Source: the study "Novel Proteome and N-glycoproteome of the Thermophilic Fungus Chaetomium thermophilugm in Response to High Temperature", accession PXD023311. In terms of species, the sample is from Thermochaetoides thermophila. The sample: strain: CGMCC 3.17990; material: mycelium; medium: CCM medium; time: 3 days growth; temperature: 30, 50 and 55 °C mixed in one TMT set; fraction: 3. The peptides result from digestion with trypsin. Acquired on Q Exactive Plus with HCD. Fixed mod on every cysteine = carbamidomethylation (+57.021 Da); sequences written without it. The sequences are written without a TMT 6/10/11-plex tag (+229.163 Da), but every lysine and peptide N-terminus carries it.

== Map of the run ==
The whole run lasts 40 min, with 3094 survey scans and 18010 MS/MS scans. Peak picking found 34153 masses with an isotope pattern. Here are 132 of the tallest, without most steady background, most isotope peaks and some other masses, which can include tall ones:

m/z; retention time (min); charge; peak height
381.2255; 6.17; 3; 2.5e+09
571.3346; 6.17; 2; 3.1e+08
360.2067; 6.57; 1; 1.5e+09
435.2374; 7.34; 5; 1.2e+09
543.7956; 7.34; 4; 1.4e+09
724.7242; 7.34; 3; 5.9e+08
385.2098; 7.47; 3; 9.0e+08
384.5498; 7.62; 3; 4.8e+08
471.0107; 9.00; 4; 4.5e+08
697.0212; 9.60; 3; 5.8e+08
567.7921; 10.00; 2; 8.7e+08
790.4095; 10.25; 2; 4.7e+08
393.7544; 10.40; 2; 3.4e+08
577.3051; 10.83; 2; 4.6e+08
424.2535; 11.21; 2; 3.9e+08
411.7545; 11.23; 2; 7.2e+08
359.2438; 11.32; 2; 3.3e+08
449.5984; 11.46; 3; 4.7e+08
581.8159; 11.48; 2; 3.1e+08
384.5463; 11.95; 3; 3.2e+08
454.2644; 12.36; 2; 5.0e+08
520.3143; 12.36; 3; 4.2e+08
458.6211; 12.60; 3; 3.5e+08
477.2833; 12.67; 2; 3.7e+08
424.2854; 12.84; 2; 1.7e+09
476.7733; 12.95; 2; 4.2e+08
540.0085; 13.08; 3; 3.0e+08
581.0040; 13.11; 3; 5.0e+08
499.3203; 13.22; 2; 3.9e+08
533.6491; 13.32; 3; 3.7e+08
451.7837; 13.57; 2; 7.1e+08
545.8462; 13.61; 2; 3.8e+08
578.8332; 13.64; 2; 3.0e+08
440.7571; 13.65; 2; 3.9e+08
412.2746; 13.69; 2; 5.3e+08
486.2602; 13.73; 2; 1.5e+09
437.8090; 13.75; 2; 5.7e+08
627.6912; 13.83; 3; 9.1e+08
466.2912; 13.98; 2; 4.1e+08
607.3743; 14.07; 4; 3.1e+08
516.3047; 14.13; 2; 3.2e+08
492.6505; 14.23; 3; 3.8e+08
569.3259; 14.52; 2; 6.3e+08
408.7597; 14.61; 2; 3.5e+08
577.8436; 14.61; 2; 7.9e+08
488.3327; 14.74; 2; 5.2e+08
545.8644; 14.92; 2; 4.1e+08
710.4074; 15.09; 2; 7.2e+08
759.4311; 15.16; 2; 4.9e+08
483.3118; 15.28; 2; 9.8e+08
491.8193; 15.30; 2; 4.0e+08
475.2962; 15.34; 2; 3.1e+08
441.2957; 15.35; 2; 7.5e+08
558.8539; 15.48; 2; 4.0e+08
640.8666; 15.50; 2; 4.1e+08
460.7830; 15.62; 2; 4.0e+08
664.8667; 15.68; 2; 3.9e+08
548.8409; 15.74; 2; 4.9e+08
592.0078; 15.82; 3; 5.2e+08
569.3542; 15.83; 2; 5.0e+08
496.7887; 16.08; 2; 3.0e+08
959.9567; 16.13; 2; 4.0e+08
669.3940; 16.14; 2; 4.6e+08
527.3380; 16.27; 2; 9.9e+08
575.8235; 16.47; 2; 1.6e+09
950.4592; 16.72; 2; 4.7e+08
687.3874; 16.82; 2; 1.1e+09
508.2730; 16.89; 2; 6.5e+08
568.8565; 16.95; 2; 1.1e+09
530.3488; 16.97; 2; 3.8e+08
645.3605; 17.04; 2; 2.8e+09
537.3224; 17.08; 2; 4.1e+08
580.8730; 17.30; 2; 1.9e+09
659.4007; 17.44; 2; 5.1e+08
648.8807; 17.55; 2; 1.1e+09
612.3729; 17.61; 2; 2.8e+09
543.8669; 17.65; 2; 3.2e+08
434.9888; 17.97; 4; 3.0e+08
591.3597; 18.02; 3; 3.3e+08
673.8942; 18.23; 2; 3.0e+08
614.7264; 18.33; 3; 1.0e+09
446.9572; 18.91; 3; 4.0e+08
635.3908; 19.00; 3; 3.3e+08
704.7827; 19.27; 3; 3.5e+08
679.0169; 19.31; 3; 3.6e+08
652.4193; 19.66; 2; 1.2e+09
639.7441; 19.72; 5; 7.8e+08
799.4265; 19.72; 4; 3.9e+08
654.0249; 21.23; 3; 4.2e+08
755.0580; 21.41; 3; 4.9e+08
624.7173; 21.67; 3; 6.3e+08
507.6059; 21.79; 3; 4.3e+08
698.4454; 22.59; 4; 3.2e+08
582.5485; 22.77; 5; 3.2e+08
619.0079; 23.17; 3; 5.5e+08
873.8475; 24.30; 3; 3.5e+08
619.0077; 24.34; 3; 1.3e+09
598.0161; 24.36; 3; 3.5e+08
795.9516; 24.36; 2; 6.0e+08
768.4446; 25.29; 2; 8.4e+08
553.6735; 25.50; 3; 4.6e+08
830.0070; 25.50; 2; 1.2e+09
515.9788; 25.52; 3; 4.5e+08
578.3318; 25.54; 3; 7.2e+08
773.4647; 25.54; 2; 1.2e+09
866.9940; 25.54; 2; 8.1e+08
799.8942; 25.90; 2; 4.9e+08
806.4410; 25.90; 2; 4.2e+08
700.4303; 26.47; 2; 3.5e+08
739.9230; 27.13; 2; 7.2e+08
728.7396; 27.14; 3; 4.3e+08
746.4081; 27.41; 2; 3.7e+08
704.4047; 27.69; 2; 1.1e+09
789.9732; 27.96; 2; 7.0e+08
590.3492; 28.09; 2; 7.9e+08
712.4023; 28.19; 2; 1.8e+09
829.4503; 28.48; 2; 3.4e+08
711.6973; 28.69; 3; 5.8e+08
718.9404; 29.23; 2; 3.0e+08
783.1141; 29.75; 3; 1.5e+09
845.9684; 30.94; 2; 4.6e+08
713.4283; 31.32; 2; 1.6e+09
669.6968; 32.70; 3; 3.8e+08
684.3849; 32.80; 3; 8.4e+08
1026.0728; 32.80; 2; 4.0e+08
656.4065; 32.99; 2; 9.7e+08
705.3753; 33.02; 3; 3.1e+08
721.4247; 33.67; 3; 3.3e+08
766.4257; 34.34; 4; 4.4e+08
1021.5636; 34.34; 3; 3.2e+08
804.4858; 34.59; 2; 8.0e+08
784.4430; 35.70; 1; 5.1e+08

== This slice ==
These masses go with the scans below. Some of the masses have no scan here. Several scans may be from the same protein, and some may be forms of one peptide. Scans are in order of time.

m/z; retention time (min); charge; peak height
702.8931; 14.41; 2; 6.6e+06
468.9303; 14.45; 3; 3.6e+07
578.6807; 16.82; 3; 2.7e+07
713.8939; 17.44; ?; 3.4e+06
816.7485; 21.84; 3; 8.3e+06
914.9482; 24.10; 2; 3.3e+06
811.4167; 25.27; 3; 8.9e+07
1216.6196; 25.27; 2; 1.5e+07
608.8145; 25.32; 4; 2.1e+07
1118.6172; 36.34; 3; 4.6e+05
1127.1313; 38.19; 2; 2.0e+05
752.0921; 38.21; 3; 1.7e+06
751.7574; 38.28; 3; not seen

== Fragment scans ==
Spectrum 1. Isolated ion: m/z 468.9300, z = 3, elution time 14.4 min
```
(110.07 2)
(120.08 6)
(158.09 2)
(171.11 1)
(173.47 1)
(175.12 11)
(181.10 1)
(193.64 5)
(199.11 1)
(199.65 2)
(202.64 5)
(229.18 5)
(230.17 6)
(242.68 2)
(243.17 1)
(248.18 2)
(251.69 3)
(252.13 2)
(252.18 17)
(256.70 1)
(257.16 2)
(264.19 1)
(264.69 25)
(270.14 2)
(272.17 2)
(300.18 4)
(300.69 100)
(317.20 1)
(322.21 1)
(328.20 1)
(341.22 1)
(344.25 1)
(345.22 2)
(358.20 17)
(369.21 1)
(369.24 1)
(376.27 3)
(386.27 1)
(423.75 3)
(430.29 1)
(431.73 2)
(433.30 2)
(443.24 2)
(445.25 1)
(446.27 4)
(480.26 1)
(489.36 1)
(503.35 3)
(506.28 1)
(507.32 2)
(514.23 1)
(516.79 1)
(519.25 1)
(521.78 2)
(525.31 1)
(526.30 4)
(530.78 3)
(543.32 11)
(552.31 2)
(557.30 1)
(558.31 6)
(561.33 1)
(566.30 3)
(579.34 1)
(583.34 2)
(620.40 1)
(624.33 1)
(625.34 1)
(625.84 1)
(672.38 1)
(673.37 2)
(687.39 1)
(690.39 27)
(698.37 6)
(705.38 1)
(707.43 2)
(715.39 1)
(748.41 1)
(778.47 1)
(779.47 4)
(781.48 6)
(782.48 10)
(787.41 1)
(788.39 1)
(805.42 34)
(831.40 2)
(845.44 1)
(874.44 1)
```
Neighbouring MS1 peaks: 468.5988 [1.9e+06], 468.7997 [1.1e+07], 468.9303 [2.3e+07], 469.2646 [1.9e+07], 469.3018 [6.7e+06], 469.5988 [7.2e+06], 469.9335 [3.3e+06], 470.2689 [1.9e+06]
Call: RVN(deam)DFPTAVR (0.99)
From: Cytochrome c oxidase subunit 6, mitochondrial (CTHT_0028390, G0S7J7, Chaetomium thermophilum)
Ion assignments:
m/z 300.69: b3^2+
m/z 805.42: y7
m/z 690.39: y6
m/z 358.20: b4^2+
m/z 543.32: y5
m/z 175.12: y1
m/z 120.08: F immonium
m/z 698.37: b4-NH3
m/z 230.17: intact tag
m/z 193.64: b1^2+
m/z 446.27: y4
m/z 526.30: y5-NH3
m/z 566.30: b8^2+
m/z 530.78: b7^2+
m/z 272.17: y5^2+
m/z 431.73: b5^2+
m/z 673.37: y6-NH3
m/z 270.14: internal PTA
m/z 521.78: b7-H2O^2+
m/z 583.34: b3-NH3
m/z 158.09: y1-NH3
m/z 345.22: y3
m/z 252.13: internal PTA-H2O
m/z 257.16: y2-NH3
m/z 369.21: internal PTAV
m/z 788.39: y7-NH3
m/z 386.27: b1
m/z 171.11: internal AV
m/z 199.11: internal PT
m/z 715.39: b4
m/z 525.31: y5-H2O
m/z 243.17: b2^2+
m/z 787.41: y7-H2O
m/z 557.30: b8-H2O^2+
m/z 845.44: b5-NH3
m/z 328.20: y3-NH3
m/z 480.26: b6^2+
m/z 672.38: y6-H2O
m/z 181.10: internal PT-H2O

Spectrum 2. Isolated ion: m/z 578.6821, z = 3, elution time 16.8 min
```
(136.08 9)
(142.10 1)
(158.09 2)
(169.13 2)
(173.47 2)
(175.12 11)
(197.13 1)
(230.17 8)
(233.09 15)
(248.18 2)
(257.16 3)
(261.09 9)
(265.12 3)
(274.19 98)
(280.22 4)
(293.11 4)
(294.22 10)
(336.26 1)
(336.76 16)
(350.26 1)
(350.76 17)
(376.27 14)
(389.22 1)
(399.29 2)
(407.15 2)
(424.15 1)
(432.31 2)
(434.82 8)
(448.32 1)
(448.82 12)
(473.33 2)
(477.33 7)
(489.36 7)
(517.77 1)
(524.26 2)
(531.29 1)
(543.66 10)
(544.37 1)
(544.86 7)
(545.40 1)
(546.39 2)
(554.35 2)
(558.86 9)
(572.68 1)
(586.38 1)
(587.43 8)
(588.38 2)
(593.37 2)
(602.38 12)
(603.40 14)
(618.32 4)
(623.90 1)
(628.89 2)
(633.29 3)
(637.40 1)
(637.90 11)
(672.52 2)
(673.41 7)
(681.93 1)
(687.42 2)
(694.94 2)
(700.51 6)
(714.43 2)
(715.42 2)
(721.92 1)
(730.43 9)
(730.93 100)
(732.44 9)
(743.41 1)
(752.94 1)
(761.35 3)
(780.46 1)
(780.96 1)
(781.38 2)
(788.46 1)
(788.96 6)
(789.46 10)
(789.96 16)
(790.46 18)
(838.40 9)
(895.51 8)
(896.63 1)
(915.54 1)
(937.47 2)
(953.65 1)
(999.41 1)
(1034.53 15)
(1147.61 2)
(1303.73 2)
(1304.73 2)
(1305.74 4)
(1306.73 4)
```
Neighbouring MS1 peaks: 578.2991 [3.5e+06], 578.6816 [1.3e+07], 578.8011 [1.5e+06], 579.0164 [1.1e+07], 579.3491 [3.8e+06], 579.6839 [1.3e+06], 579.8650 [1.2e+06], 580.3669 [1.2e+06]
Call: KIPVGYSAADVR (0.99)
From: 1,3-beta-glucanosyltransferase (CTHT_0015980, G0S249, Chaetomium thermophilum)
Ion assignments:
m/z 730.93: b10^2+
m/z 274.19: y2
m/z 350.76: b2^2+
m/z 1034.53: y10
m/z 448.82: b4^2+
m/z 602.38: b7^2+
m/z 637.90: b8^2+
m/z 175.12: y1
m/z 294.22: b1^2+
m/z 136.08: Y immonium
m/z 558.86: b6^2+
m/z 838.40: y8
m/z 230.17: intact tag
m/z 587.43: b1
m/z 673.41: b9^2+
m/z 477.33: b5^2+
m/z 700.51: b2
m/z 618.32: y6
m/z 257.16: y2-NH3
m/z 937.47: y9
m/z 628.89: b8-H2O^2+
m/z 399.29: b3^2+
m/z 672.52: a2
m/z 593.37: b7-H2O^2+
m/z 158.09: y1-NH3
m/z 169.13: internal PV-CO
m/z 1147.61: y11
m/z 781.38: y7
m/z 896.63: b4
m/z 780.96: b11^2+ isotope
m/z 572.68: parent-H2O^3+
m/z 953.65: b5
m/z 531.29: y5
m/z 197.13: internal PV
m/z 780.46: b11^2+
m/z 721.92: b10-H2O^2+
m/z 389.22: y3
m/z 517.77: y10^2+

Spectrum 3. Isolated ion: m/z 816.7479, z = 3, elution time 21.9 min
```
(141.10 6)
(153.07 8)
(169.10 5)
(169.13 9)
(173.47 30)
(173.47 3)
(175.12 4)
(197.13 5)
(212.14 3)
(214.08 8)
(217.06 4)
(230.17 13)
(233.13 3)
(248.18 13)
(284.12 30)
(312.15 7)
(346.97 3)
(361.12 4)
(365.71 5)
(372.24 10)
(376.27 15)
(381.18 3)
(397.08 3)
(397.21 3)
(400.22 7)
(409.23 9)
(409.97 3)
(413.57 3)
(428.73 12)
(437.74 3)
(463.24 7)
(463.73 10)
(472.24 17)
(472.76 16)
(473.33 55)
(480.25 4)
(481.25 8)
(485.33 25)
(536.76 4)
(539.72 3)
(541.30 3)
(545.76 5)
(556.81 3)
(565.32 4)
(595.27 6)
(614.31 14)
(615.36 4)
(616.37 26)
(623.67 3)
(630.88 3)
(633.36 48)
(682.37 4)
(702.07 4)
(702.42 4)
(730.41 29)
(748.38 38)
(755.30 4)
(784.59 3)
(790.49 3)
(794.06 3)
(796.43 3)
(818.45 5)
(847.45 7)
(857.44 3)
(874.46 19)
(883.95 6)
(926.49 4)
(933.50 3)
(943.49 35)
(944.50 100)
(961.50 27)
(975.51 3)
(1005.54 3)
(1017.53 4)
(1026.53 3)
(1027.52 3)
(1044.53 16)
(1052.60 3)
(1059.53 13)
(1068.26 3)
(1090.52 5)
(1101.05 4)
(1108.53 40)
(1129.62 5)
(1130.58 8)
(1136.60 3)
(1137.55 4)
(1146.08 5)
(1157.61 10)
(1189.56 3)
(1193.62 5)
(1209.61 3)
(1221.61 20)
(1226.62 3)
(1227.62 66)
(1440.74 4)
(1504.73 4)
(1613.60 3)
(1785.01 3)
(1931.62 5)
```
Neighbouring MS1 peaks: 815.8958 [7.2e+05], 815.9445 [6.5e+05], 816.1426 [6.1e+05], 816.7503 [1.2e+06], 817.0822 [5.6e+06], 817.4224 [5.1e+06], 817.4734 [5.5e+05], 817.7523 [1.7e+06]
Call: AAIMNSGSM(ox)IPADPVDCPK (0.99)
From: Carboxylic ester hydrolase (CTHT_0020750, G0S3E7, Chaetomium thermophilum)
Ion assignments:
m/z 944.50: y6
m/z 1227.62: y9
m/z 473.33: y2
m/z 633.36: y3
m/z 1108.53: b9
m/z 748.38: y4
m/z 943.49: b8-H2O
m/z 284.12: internal PAD
m/z 730.41: b5
m/z 961.50: b8
m/z 616.37: b4
m/z 485.33: b3
m/z 1221.61: b10
m/z 874.46: b7
m/z 472.76: y6^2+
m/z 1044.53: b9-CH4SO
m/z 376.27: y1
m/z 614.31: y9^2+
m/z 230.17: intact tag
m/z 1059.53: y7
m/z 1157.61: b10-CH4SO
m/z 372.24: b2
m/z 169.13: internal PV-CO
m/z 1130.58: y8
m/z 847.45: y5
m/z 312.15: internal DPV
m/z 595.27: internal PADPVD
m/z 141.10: internal PA-CO
m/z 169.10: internal PA
m/z 1090.52: b9-H2O
m/z 1193.62: a10
m/z 197.13: internal PV
m/z 480.25: internal PADPV
m/z 702.42: a5
m/z 1504.73: b13
m/z 926.49: y6-H2O
m/z 397.21: internal IPAD
m/z 857.44: b7-NH3
m/z 933.50: a8
m/z 381.18: internal PADP
m/z 1209.61: y9-H2O

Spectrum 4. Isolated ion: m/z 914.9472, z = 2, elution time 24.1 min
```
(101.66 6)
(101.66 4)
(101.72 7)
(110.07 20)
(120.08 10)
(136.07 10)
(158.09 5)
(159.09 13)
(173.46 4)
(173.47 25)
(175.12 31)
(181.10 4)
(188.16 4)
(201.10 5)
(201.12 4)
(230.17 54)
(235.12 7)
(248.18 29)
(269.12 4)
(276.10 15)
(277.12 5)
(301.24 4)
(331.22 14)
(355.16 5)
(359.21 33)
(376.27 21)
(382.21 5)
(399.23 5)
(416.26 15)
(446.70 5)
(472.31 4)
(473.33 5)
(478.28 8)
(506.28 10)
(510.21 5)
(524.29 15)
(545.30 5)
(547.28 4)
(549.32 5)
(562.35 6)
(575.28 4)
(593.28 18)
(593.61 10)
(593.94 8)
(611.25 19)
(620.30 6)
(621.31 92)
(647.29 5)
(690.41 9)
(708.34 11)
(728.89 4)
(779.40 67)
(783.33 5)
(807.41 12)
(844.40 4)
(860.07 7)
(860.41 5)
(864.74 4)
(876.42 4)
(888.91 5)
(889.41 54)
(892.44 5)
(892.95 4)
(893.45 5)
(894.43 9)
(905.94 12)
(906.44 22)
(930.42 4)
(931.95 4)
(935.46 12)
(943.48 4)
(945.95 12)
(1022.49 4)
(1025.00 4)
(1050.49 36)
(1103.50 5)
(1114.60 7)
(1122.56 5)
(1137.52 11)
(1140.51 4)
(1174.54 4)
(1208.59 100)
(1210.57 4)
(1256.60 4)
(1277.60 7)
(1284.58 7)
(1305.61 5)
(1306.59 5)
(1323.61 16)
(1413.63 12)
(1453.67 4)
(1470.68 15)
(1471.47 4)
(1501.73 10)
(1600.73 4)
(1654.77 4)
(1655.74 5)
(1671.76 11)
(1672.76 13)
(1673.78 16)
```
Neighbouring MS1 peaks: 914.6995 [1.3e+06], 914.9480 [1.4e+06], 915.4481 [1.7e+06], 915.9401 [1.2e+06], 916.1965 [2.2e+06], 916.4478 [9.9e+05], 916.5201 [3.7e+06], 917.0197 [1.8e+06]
Call: EFDSVQDSFELQR (0.99)
From: Cytochrome c oxidase subunit 6, mitochondrial (CTHT_0028390, G0S7J7, Chaetomium thermophilum)
Ion assignments:
m/z 1208.59: y10
m/z 621.31: b3
m/z 779.40: y6
m/z 230.17: intact tag
m/z 1050.49: b7
m/z 359.21: b1
m/z 175.12: y1
m/z 906.44: parent-NH3^2+
m/z 1323.61: y11
m/z 416.26: y3
m/z 1470.68: y12
m/z 331.22: a1
m/z 905.94: parent-H2O^2+
m/z 807.41: b5
m/z 1413.63: b10
m/z 935.46: b6
m/z 1137.52: b8
m/z 708.34: b4
m/z 120.08: F immonium
m/z 506.28: b2
m/z 894.43: y7
m/z 478.28: a2
m/z 1284.58: b9
m/z 1305.61: y11-H2O
m/z 545.30: y4
m/z 158.09: y1-NH3
m/z 1306.59: y11-NH3
m/z 399.23: y3-NH3
m/z 277.12: internal FE
m/z 1256.60: a9
m/z 1022.49: y8
m/z 1654.77: b12
m/z 876.42: y7-H2O

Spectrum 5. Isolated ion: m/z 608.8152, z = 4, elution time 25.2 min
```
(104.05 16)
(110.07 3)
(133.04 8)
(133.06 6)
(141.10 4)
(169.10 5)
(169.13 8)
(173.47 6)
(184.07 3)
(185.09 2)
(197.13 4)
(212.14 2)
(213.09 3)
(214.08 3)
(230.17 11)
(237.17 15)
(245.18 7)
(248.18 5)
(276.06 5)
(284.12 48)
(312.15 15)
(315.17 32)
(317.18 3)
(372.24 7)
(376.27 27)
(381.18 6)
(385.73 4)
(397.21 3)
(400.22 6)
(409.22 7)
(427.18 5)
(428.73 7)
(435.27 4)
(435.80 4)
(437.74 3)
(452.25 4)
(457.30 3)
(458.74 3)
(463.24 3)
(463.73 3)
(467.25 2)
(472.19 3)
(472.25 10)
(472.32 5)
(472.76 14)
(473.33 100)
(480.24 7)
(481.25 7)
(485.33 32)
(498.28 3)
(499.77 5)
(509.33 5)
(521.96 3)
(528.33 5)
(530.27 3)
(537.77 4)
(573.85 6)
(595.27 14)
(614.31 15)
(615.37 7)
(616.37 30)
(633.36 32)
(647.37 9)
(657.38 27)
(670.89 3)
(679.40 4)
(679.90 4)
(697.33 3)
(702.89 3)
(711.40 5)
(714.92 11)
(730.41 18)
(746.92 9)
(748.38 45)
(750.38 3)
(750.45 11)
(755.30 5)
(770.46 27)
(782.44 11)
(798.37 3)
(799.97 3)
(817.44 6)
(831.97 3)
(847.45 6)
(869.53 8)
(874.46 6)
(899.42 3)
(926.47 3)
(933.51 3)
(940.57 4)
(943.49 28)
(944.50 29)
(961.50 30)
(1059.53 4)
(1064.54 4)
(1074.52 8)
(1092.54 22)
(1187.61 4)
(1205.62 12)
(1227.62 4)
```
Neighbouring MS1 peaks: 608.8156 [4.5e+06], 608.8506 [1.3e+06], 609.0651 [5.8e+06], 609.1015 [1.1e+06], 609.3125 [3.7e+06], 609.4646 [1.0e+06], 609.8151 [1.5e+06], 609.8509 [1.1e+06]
Compared with scan 3, this peptide measures about 15.99 Da lighter. Recurring here: that scan's y3, y4, y5, y6, y6^2+, y7, y9 and y9^2+. Moved by the same mass: that scan's b9 to 1092.54, b10 to 1205.62.
Call: AAIMNSGSMIPADPVDCPK (0.99)
From: Carboxylic ester hydrolase (CTHT_0020750, G0S3E7, Chaetomium thermophilum)
Ion assignments:
m/z 473.33: y2
m/z 284.12: internal PAD
m/z 748.38: y4
m/z 485.33: b3
m/z 633.36: y3
m/z 961.50: b8
m/z 616.37: b4
m/z 944.50: y6
m/z 943.49: b8-H2O
m/z 376.27: y1
m/z 1092.54: b9
m/z 730.41: b5
m/z 104.05: M immonium
m/z 614.31: y9^2+
m/z 312.15: internal DPV
m/z 237.17: y2^2+
m/z 472.76: y6^2+
m/z 595.27: internal PADPVD
m/z 1205.62: b10
m/z 230.17: intact tag
m/z 169.13: internal PV-CO
m/z 133.04: C(cam) immonium
m/z 1074.52: b9-H2O
m/z 372.24: b2
m/z 480.24: internal PADPV
m/z 381.18: internal PADP
m/z 817.44: b6
m/z 847.45: y5
m/z 874.46: b7
m/z 169.10: internal PA
m/z 427.18: internal DPVD
m/z 276.06: internal DC
m/z 197.13: internal PV
m/z 141.10: internal PA-CO
m/z 1059.53: y7
m/z 1064.54: a9
m/z 1187.61: b10-H2O
m/z 1227.62: y9
m/z 530.27: y7^2+
m/z 397.21: internal IPAD
m/z 317.18: y3^2+
m/z 933.51: a8
m/z 472.19: internal PVDC
m/z 213.09: internal DP
m/z 185.09: internal DP-CO

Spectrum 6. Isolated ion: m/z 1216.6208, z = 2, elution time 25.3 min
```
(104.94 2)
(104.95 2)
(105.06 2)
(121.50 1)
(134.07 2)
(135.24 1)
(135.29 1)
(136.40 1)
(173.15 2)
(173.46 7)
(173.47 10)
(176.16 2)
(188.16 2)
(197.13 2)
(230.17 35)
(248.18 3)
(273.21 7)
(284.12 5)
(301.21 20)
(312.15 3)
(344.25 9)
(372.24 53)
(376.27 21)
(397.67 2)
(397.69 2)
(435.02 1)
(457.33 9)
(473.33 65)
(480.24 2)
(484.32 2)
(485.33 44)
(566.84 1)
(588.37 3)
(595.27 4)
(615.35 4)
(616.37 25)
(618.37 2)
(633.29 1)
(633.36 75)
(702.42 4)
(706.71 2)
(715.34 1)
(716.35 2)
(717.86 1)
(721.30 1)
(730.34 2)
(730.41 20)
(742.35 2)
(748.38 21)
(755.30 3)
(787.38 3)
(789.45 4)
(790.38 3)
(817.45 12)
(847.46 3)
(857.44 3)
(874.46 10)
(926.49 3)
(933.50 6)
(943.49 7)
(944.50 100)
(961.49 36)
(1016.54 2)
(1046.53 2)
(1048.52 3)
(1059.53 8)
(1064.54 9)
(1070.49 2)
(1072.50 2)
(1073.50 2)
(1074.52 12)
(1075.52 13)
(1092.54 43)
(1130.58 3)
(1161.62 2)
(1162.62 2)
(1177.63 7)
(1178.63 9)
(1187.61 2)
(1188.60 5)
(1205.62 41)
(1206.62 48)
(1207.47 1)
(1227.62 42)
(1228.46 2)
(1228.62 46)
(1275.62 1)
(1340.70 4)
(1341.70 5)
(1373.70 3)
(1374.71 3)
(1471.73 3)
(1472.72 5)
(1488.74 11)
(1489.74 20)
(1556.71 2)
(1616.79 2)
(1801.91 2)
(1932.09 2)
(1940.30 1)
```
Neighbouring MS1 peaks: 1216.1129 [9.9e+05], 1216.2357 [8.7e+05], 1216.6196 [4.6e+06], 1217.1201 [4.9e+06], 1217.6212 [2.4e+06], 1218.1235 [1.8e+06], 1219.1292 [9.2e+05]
Same neutral mass as scan 5, at another charge and at about the same time. The peaks in common include that scan's y1, y2, y3, y4, y5, y6, y7 and y9.
Call: AAIMNSGSMIPADPVDCPK (0.99)
From: Carboxylic ester hydrolase (CTHT_0020750, G0S3E7, Chaetomium thermophilum)
Ion assignments:
m/z 944.50: y6
m/z 633.36: y3
m/z 473.33: y2
m/z 372.24: b2
m/z 1206.62: b10 isotope
m/z 1228.62: y9 isotope
m/z 485.33: b3
m/z 1092.54: b9
m/z 1227.62: y9
m/z 1205.62: b10
m/z 961.49: b8
m/z 230.17: intact tag
m/z 616.37: b4
m/z 748.38: y4
m/z 376.27: y1
m/z 730.41: b5
m/z 1489.74: b13 isotope
m/z 301.21: b1
m/z 1075.52: b9-H2O isotope
m/z 817.45: b6
m/z 1074.52: b9-H2O
m/z 1488.74: b13
m/z 874.46: b7
m/z 1064.54: a9
m/z 457.33: a3
m/z 1178.63: a10 isotope
m/z 344.25: a2
m/z 1059.53: y7
m/z 1177.63: a10
m/z 943.49: b8-H2O
m/z 273.21: a1
m/z 933.50: a8
m/z 284.12: internal PAD
m/z 1341.70: y10 isotope
m/z 1188.60: b10-NH3
m/z 595.27: internal PADPVD
m/z 702.42: a5
m/z 615.35: y3-H2O
m/z 1340.70: y10
m/z 789.45: a6
m/z 588.37: a4
m/z 926.49: y6-H2O
m/z 857.44: b7-NH3
m/z 1374.71: b12 isotope
m/z 312.15: internal DPV
m/z 847.46: y5
m/z 1373.70: b12
m/z 480.24: internal PADPV
m/z 1187.61: b10-H2O
m/z 197.13: internal PV

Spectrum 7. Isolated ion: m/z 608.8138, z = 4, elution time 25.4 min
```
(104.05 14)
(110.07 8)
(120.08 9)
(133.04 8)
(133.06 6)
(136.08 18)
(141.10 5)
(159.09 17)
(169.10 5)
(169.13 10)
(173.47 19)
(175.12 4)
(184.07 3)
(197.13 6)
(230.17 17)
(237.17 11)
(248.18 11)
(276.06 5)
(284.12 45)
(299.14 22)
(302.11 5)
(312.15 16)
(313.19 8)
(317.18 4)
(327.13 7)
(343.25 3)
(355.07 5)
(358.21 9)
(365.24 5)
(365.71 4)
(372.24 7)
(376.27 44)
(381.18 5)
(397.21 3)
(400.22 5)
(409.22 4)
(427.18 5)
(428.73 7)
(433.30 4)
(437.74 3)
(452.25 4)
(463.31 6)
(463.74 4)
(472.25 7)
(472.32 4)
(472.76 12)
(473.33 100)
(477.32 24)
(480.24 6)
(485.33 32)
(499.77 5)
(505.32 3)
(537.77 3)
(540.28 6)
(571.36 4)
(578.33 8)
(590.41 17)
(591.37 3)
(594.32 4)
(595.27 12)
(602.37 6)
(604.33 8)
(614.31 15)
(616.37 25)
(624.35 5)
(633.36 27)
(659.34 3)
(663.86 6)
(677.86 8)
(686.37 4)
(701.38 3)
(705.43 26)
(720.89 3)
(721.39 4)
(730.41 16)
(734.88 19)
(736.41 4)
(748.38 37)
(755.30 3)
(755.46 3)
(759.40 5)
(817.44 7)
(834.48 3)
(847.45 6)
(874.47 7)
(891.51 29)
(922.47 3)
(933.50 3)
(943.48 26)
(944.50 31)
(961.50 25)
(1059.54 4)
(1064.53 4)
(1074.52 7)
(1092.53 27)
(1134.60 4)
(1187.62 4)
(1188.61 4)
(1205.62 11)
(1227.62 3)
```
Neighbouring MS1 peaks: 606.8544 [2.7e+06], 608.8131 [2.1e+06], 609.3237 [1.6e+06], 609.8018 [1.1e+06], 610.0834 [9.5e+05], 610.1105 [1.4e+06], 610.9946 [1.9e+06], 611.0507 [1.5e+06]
Same neutral mass as scan 6, in a different charge state and at about the same time. Recurring here: that scan's y1, y2, y3, y4, y5, y6, y7 and y9.
Call: AAIMNSGSMIPADPVDCPK (0.99)
From: Carboxylic ester hydrolase (CTHT_0020750, G0S3E7, Chaetomium thermophilum)
Ion assignments:
m/z 473.33: y2
m/z 284.12: internal PAD
m/z 376.27: y1
m/z 748.38: y4
m/z 485.33: b3
m/z 944.50: y6
m/z 633.36: y3
m/z 1092.53: b9
m/z 943.48: b8-H2O
m/z 961.50: b8
m/z 616.37: b4
m/z 230.17: intact tag
m/z 312.15: internal DPV
m/z 730.41: b5
m/z 614.31: y9^2+
m/z 104.05: M immonium
m/z 595.27: internal PADPVD
m/z 472.76: y6^2+
m/z 237.17: y2^2+
m/z 1205.62: b10
m/z 169.13: internal PV-CO
m/z 133.04: C(cam) immonium
m/z 1074.52: b9-H2O
m/z 372.24: b2
m/z 817.44: b6
m/z 874.47: b7
m/z 480.24: internal PADPV
m/z 197.13: internal PV
m/z 847.45: y5
m/z 169.10: internal PA
m/z 276.06: internal DC
m/z 427.18: internal DPVD
m/z 381.18: internal PADP
m/z 141.10: internal PA-CO
m/z 1059.54: y7
m/z 317.18: y3^2+
m/z 1064.53: a9
m/z 397.21: internal IPAD
m/z 1227.62: y9
m/z 933.50: a8

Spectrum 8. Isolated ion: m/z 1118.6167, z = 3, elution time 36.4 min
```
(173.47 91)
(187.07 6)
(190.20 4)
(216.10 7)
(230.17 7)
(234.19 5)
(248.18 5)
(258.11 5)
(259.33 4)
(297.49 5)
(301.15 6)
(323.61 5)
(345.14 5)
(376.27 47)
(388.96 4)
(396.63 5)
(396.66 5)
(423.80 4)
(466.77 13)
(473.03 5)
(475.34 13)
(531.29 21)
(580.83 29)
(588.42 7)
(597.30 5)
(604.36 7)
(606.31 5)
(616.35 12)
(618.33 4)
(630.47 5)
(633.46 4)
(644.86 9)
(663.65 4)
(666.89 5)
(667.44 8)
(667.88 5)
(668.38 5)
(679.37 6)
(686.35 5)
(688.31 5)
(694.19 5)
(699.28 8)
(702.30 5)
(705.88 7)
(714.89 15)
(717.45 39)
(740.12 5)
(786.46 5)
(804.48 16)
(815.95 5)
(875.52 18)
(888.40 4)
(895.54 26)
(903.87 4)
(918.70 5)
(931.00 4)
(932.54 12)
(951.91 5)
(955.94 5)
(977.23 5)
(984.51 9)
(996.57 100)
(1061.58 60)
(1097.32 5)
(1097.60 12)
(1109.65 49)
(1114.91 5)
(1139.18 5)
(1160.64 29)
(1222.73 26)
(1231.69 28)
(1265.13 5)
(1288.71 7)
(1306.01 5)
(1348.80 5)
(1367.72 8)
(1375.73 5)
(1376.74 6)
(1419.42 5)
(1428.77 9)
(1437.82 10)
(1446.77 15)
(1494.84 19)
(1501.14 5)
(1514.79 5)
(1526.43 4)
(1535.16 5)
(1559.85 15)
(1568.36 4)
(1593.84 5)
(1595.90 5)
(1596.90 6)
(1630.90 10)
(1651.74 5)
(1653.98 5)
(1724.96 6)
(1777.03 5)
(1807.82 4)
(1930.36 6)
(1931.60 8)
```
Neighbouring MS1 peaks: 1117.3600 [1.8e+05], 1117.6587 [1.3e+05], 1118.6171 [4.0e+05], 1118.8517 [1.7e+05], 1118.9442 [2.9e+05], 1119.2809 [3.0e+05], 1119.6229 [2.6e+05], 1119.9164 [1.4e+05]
Call: not identified

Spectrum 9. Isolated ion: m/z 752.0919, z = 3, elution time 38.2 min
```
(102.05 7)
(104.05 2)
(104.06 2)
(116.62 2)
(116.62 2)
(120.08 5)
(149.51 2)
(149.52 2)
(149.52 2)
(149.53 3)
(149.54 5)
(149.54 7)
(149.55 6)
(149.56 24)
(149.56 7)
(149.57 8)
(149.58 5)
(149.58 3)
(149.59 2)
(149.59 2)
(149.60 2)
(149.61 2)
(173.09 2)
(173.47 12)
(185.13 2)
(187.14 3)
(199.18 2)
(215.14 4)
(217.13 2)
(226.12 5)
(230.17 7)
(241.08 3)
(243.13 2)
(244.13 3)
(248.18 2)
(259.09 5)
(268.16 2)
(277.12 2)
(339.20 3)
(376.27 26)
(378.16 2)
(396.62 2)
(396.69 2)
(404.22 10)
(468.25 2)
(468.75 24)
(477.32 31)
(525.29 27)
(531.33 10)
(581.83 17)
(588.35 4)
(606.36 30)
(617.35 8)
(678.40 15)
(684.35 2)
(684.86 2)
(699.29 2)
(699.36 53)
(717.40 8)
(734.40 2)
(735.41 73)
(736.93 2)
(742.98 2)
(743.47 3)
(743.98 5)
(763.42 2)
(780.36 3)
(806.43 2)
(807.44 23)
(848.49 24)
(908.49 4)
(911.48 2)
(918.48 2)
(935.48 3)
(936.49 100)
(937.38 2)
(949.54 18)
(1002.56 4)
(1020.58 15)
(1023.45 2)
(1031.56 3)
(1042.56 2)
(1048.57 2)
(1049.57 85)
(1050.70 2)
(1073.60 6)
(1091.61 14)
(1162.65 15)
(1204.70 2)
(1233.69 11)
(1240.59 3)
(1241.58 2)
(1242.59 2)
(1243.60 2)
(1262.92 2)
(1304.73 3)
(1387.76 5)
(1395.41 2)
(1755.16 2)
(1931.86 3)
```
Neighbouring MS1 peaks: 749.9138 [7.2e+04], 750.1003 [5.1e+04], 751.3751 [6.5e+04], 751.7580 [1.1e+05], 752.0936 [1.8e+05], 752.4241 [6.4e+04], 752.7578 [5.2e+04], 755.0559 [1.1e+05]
Call: TSLFEELIAATIEETK isolated at M+1 (0.99)
From: DUF155 domain-containing protein (CTHT_0026180, G0S6B7, Chaetomium thermophilum)
Ion assignments:
m/z 936.49: b6
m/z 1049.57: b7
m/z 735.41: y4
m/z 477.32: y2
m/z 606.36: y3
m/z 376.27: y1
m/z 848.49: y5
m/z 807.44: b5
m/z 949.54: y6
m/z 1020.58: y7
m/z 678.40: b4
m/z 1162.65: b8
m/z 1091.61: y8
m/z 1233.69: b9
m/z 531.33: b3
m/z 717.40: y4-H2O
m/z 102.05: E immonium
m/z 230.17: intact tag
m/z 1073.60: y8-H2O
m/z 259.09: internal EE
m/z 226.12: internal AAT-H2O
m/z 1387.76: b11-H2O
m/z 120.08: F immonium
m/z 215.14: internal TI
m/z 1002.56: y7-H2O
m/z 588.35: y3-H2O
m/z 908.49: a6
m/z 1031.56: b7-H2O
m/z 187.14: internal TI-CO
m/z 241.08: internal EE-H2O
m/z 1304.73: b10
m/z 244.13: internal AAT
m/z 243.13: internal EL
m/z 173.09: internal AT
m/z 1204.70: y9
m/z 185.13: internal IA
m/z 277.12: internal FE

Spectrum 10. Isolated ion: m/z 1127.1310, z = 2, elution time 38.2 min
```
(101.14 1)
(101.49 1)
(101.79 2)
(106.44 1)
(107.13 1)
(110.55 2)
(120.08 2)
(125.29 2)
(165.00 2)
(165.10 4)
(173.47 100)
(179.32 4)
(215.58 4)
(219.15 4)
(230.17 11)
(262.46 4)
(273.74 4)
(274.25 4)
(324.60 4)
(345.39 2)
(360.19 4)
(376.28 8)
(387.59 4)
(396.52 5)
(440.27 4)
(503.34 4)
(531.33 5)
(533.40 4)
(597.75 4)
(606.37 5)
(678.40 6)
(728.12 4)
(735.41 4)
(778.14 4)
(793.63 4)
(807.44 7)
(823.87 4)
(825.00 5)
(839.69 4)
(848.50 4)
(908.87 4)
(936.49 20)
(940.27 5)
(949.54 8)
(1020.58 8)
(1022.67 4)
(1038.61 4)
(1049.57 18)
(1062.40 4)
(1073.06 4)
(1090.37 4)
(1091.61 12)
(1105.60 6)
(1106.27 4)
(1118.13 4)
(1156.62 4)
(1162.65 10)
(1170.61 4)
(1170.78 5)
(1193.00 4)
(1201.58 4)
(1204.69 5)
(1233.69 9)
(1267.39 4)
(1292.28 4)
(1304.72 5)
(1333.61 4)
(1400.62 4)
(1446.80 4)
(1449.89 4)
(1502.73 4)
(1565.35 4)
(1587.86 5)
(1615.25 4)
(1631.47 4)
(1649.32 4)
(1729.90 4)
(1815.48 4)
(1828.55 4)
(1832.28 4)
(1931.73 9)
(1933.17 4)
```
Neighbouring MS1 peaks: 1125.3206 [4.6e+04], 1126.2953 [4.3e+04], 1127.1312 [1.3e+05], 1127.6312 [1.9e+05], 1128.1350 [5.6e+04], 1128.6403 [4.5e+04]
Call: TSLFEELIAATIEETK (0.99)
From: DUF155 domain-containing protein (CTHT_0026180, G0S6B7, Chaetomium thermophilum)
Ion assignments:
m/z 936.49: b6
m/z 1049.57: b7
m/z 1091.61: y8
m/z 230.17: intact tag
m/z 1162.65: b8
m/z 1233.69: b9
m/z 949.54: y6
m/z 376.28: y1
m/z 1020.58: y7
m/z 807.44: b5
m/z 678.40: b4
m/z 606.37: y3
m/z 1204.69: y9
m/z 1304.72: b10
m/z 531.33: b3
m/z 848.50: y5
m/z 1118.13: parent-H2O^2+
m/z 735.41: y4
m/z 503.34: a3
m/z 120.08: F immonium

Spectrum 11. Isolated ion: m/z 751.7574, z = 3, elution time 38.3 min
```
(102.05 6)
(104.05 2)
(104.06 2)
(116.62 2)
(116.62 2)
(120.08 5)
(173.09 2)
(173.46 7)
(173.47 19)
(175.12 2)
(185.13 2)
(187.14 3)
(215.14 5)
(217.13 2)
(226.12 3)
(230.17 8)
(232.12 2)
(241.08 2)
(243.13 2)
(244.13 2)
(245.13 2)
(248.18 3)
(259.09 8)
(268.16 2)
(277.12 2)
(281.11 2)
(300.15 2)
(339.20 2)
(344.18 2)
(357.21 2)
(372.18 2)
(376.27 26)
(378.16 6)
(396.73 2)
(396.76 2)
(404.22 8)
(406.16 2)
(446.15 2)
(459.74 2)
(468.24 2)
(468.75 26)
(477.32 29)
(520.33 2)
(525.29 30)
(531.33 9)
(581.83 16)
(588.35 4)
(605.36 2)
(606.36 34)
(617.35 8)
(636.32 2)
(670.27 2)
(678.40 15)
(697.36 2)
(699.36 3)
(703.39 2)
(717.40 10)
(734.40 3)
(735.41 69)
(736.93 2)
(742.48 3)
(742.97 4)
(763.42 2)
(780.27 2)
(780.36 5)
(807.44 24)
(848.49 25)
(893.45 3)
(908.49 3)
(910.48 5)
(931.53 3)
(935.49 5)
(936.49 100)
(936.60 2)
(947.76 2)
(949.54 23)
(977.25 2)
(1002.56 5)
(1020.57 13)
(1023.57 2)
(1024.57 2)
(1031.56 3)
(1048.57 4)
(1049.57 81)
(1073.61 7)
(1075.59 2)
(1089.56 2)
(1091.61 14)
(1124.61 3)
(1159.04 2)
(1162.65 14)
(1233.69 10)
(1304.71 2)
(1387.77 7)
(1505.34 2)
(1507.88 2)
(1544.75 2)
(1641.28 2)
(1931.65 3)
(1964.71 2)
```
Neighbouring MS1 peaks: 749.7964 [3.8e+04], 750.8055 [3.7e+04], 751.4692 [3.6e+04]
The same neutral mass as scan 10, in a different charge state and at about the same time. The peaks in common include that scan's b9, y1, y3, y4, y5, y6, y7 and y8.
Call: TSLFEELIAATIEETK (0.99)
From: DUF155 domain-containing protein (CTHT_0026180, G0S6B7, Chaetomium thermophilum)
Ion assignments:
m/z 936.49: b6
m/z 1049.57: b7
m/z 735.41: y4
m/z 606.36: y3
m/z 477.32: y2
m/z 376.27: y1
m/z 848.49: y5
m/z 807.44: b5
m/z 949.54: y6
m/z 678.40: b4
m/z 1091.61: y8
m/z 1162.65: b8
m/z 1020.57: y7
m/z 1233.69: b9
m/z 717.40: y4-H2O
m/z 531.33: b3
m/z 230.17: intact tag
m/z 259.09: internal EE
m/z 1073.61: y8-H2O
m/z 1387.77: b11-H2O
m/z 102.05: E immonium
m/z 1002.56: y7-H2O
m/z 120.08: F immonium
m/z 215.14: internal TI
m/z 588.35: y3-H2O
m/z 187.14: internal TI-CO
m/z 1031.56: b7-H2O
m/z 226.12: internal AAT-H2O
m/z 908.49: a6
m/z 931.53: y6-H2O
m/z 406.16: internal FEE
m/z 243.13: internal EL
m/z 244.13: internal AAT
m/z 241.08: internal EE-H2O
m/z 173.09: internal AT
m/z 277.12: internal FE
m/z 357.21: internal IAAT
m/z 344.18: internal TIE
m/z 372.18: internal EEL
m/z 185.13: internal IA

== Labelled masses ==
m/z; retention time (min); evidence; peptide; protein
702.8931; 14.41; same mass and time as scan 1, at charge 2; RVN(deam)DFPTAVR; Cytochrome c oxidase subunit 6, mitochondrial (G0S7J7)
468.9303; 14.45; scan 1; RVN(deam)DFPTAVR; Cytochrome c oxidase subunit 6, mitochondrial (G0S7J7)
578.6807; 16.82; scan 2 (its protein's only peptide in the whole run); KIPVGYSAADVR; 1,3-beta-glucanosyltransferase (G0S249) (rests on one peptide)
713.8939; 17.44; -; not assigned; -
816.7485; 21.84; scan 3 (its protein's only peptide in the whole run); AAIMNSGSM(ox)IPADPVDCPK; Carboxylic ester hydrolase (G0S3E7) (rests on one peptide)
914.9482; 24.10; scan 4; EFDSVQDSFELQR; Cytochrome c oxidase subunit 6, mitochondrial (G0S7J7)
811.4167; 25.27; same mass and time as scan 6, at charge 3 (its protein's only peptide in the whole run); AAIMNSGSMIPADPVDCPK; Carboxylic ester hydrolase (G0S3E7) (rests on one peptide)
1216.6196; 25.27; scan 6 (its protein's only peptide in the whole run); AAIMNSGSMIPADPVDCPK; Carboxylic ester hydrolase (G0S3E7) (rests on one peptide)
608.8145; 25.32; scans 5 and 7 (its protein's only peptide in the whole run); AAIMNSGSMIPADPVDCPK; Carboxylic ester hydrolase (G0S3E7) (rests on one peptide)
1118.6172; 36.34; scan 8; not assigned; -
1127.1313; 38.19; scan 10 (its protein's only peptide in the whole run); TSLFEELIAATIEETK; DUF155 domain-containing protein (G0S6B7) (rests on one peptide)
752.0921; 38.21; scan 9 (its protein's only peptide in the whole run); TSLFEELIAATIEETK isolated at M+1; DUF155 domain-containing protein (G0S6B7) (rests on one peptide)
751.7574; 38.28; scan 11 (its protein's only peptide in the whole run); TSLFEELIAATIEETK; DUF155 domain-containing protein (G0S6B7) (rests on one peptide)

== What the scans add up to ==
- Scans 1 and 4: 2 peptides of Cytochrome c oxidase subunit 6, mitochondrial (CTHT_0028390, G0S7J7, Chaetomium thermophilum). These scans cover residues 64-76 and 102-111 of its 154 residues.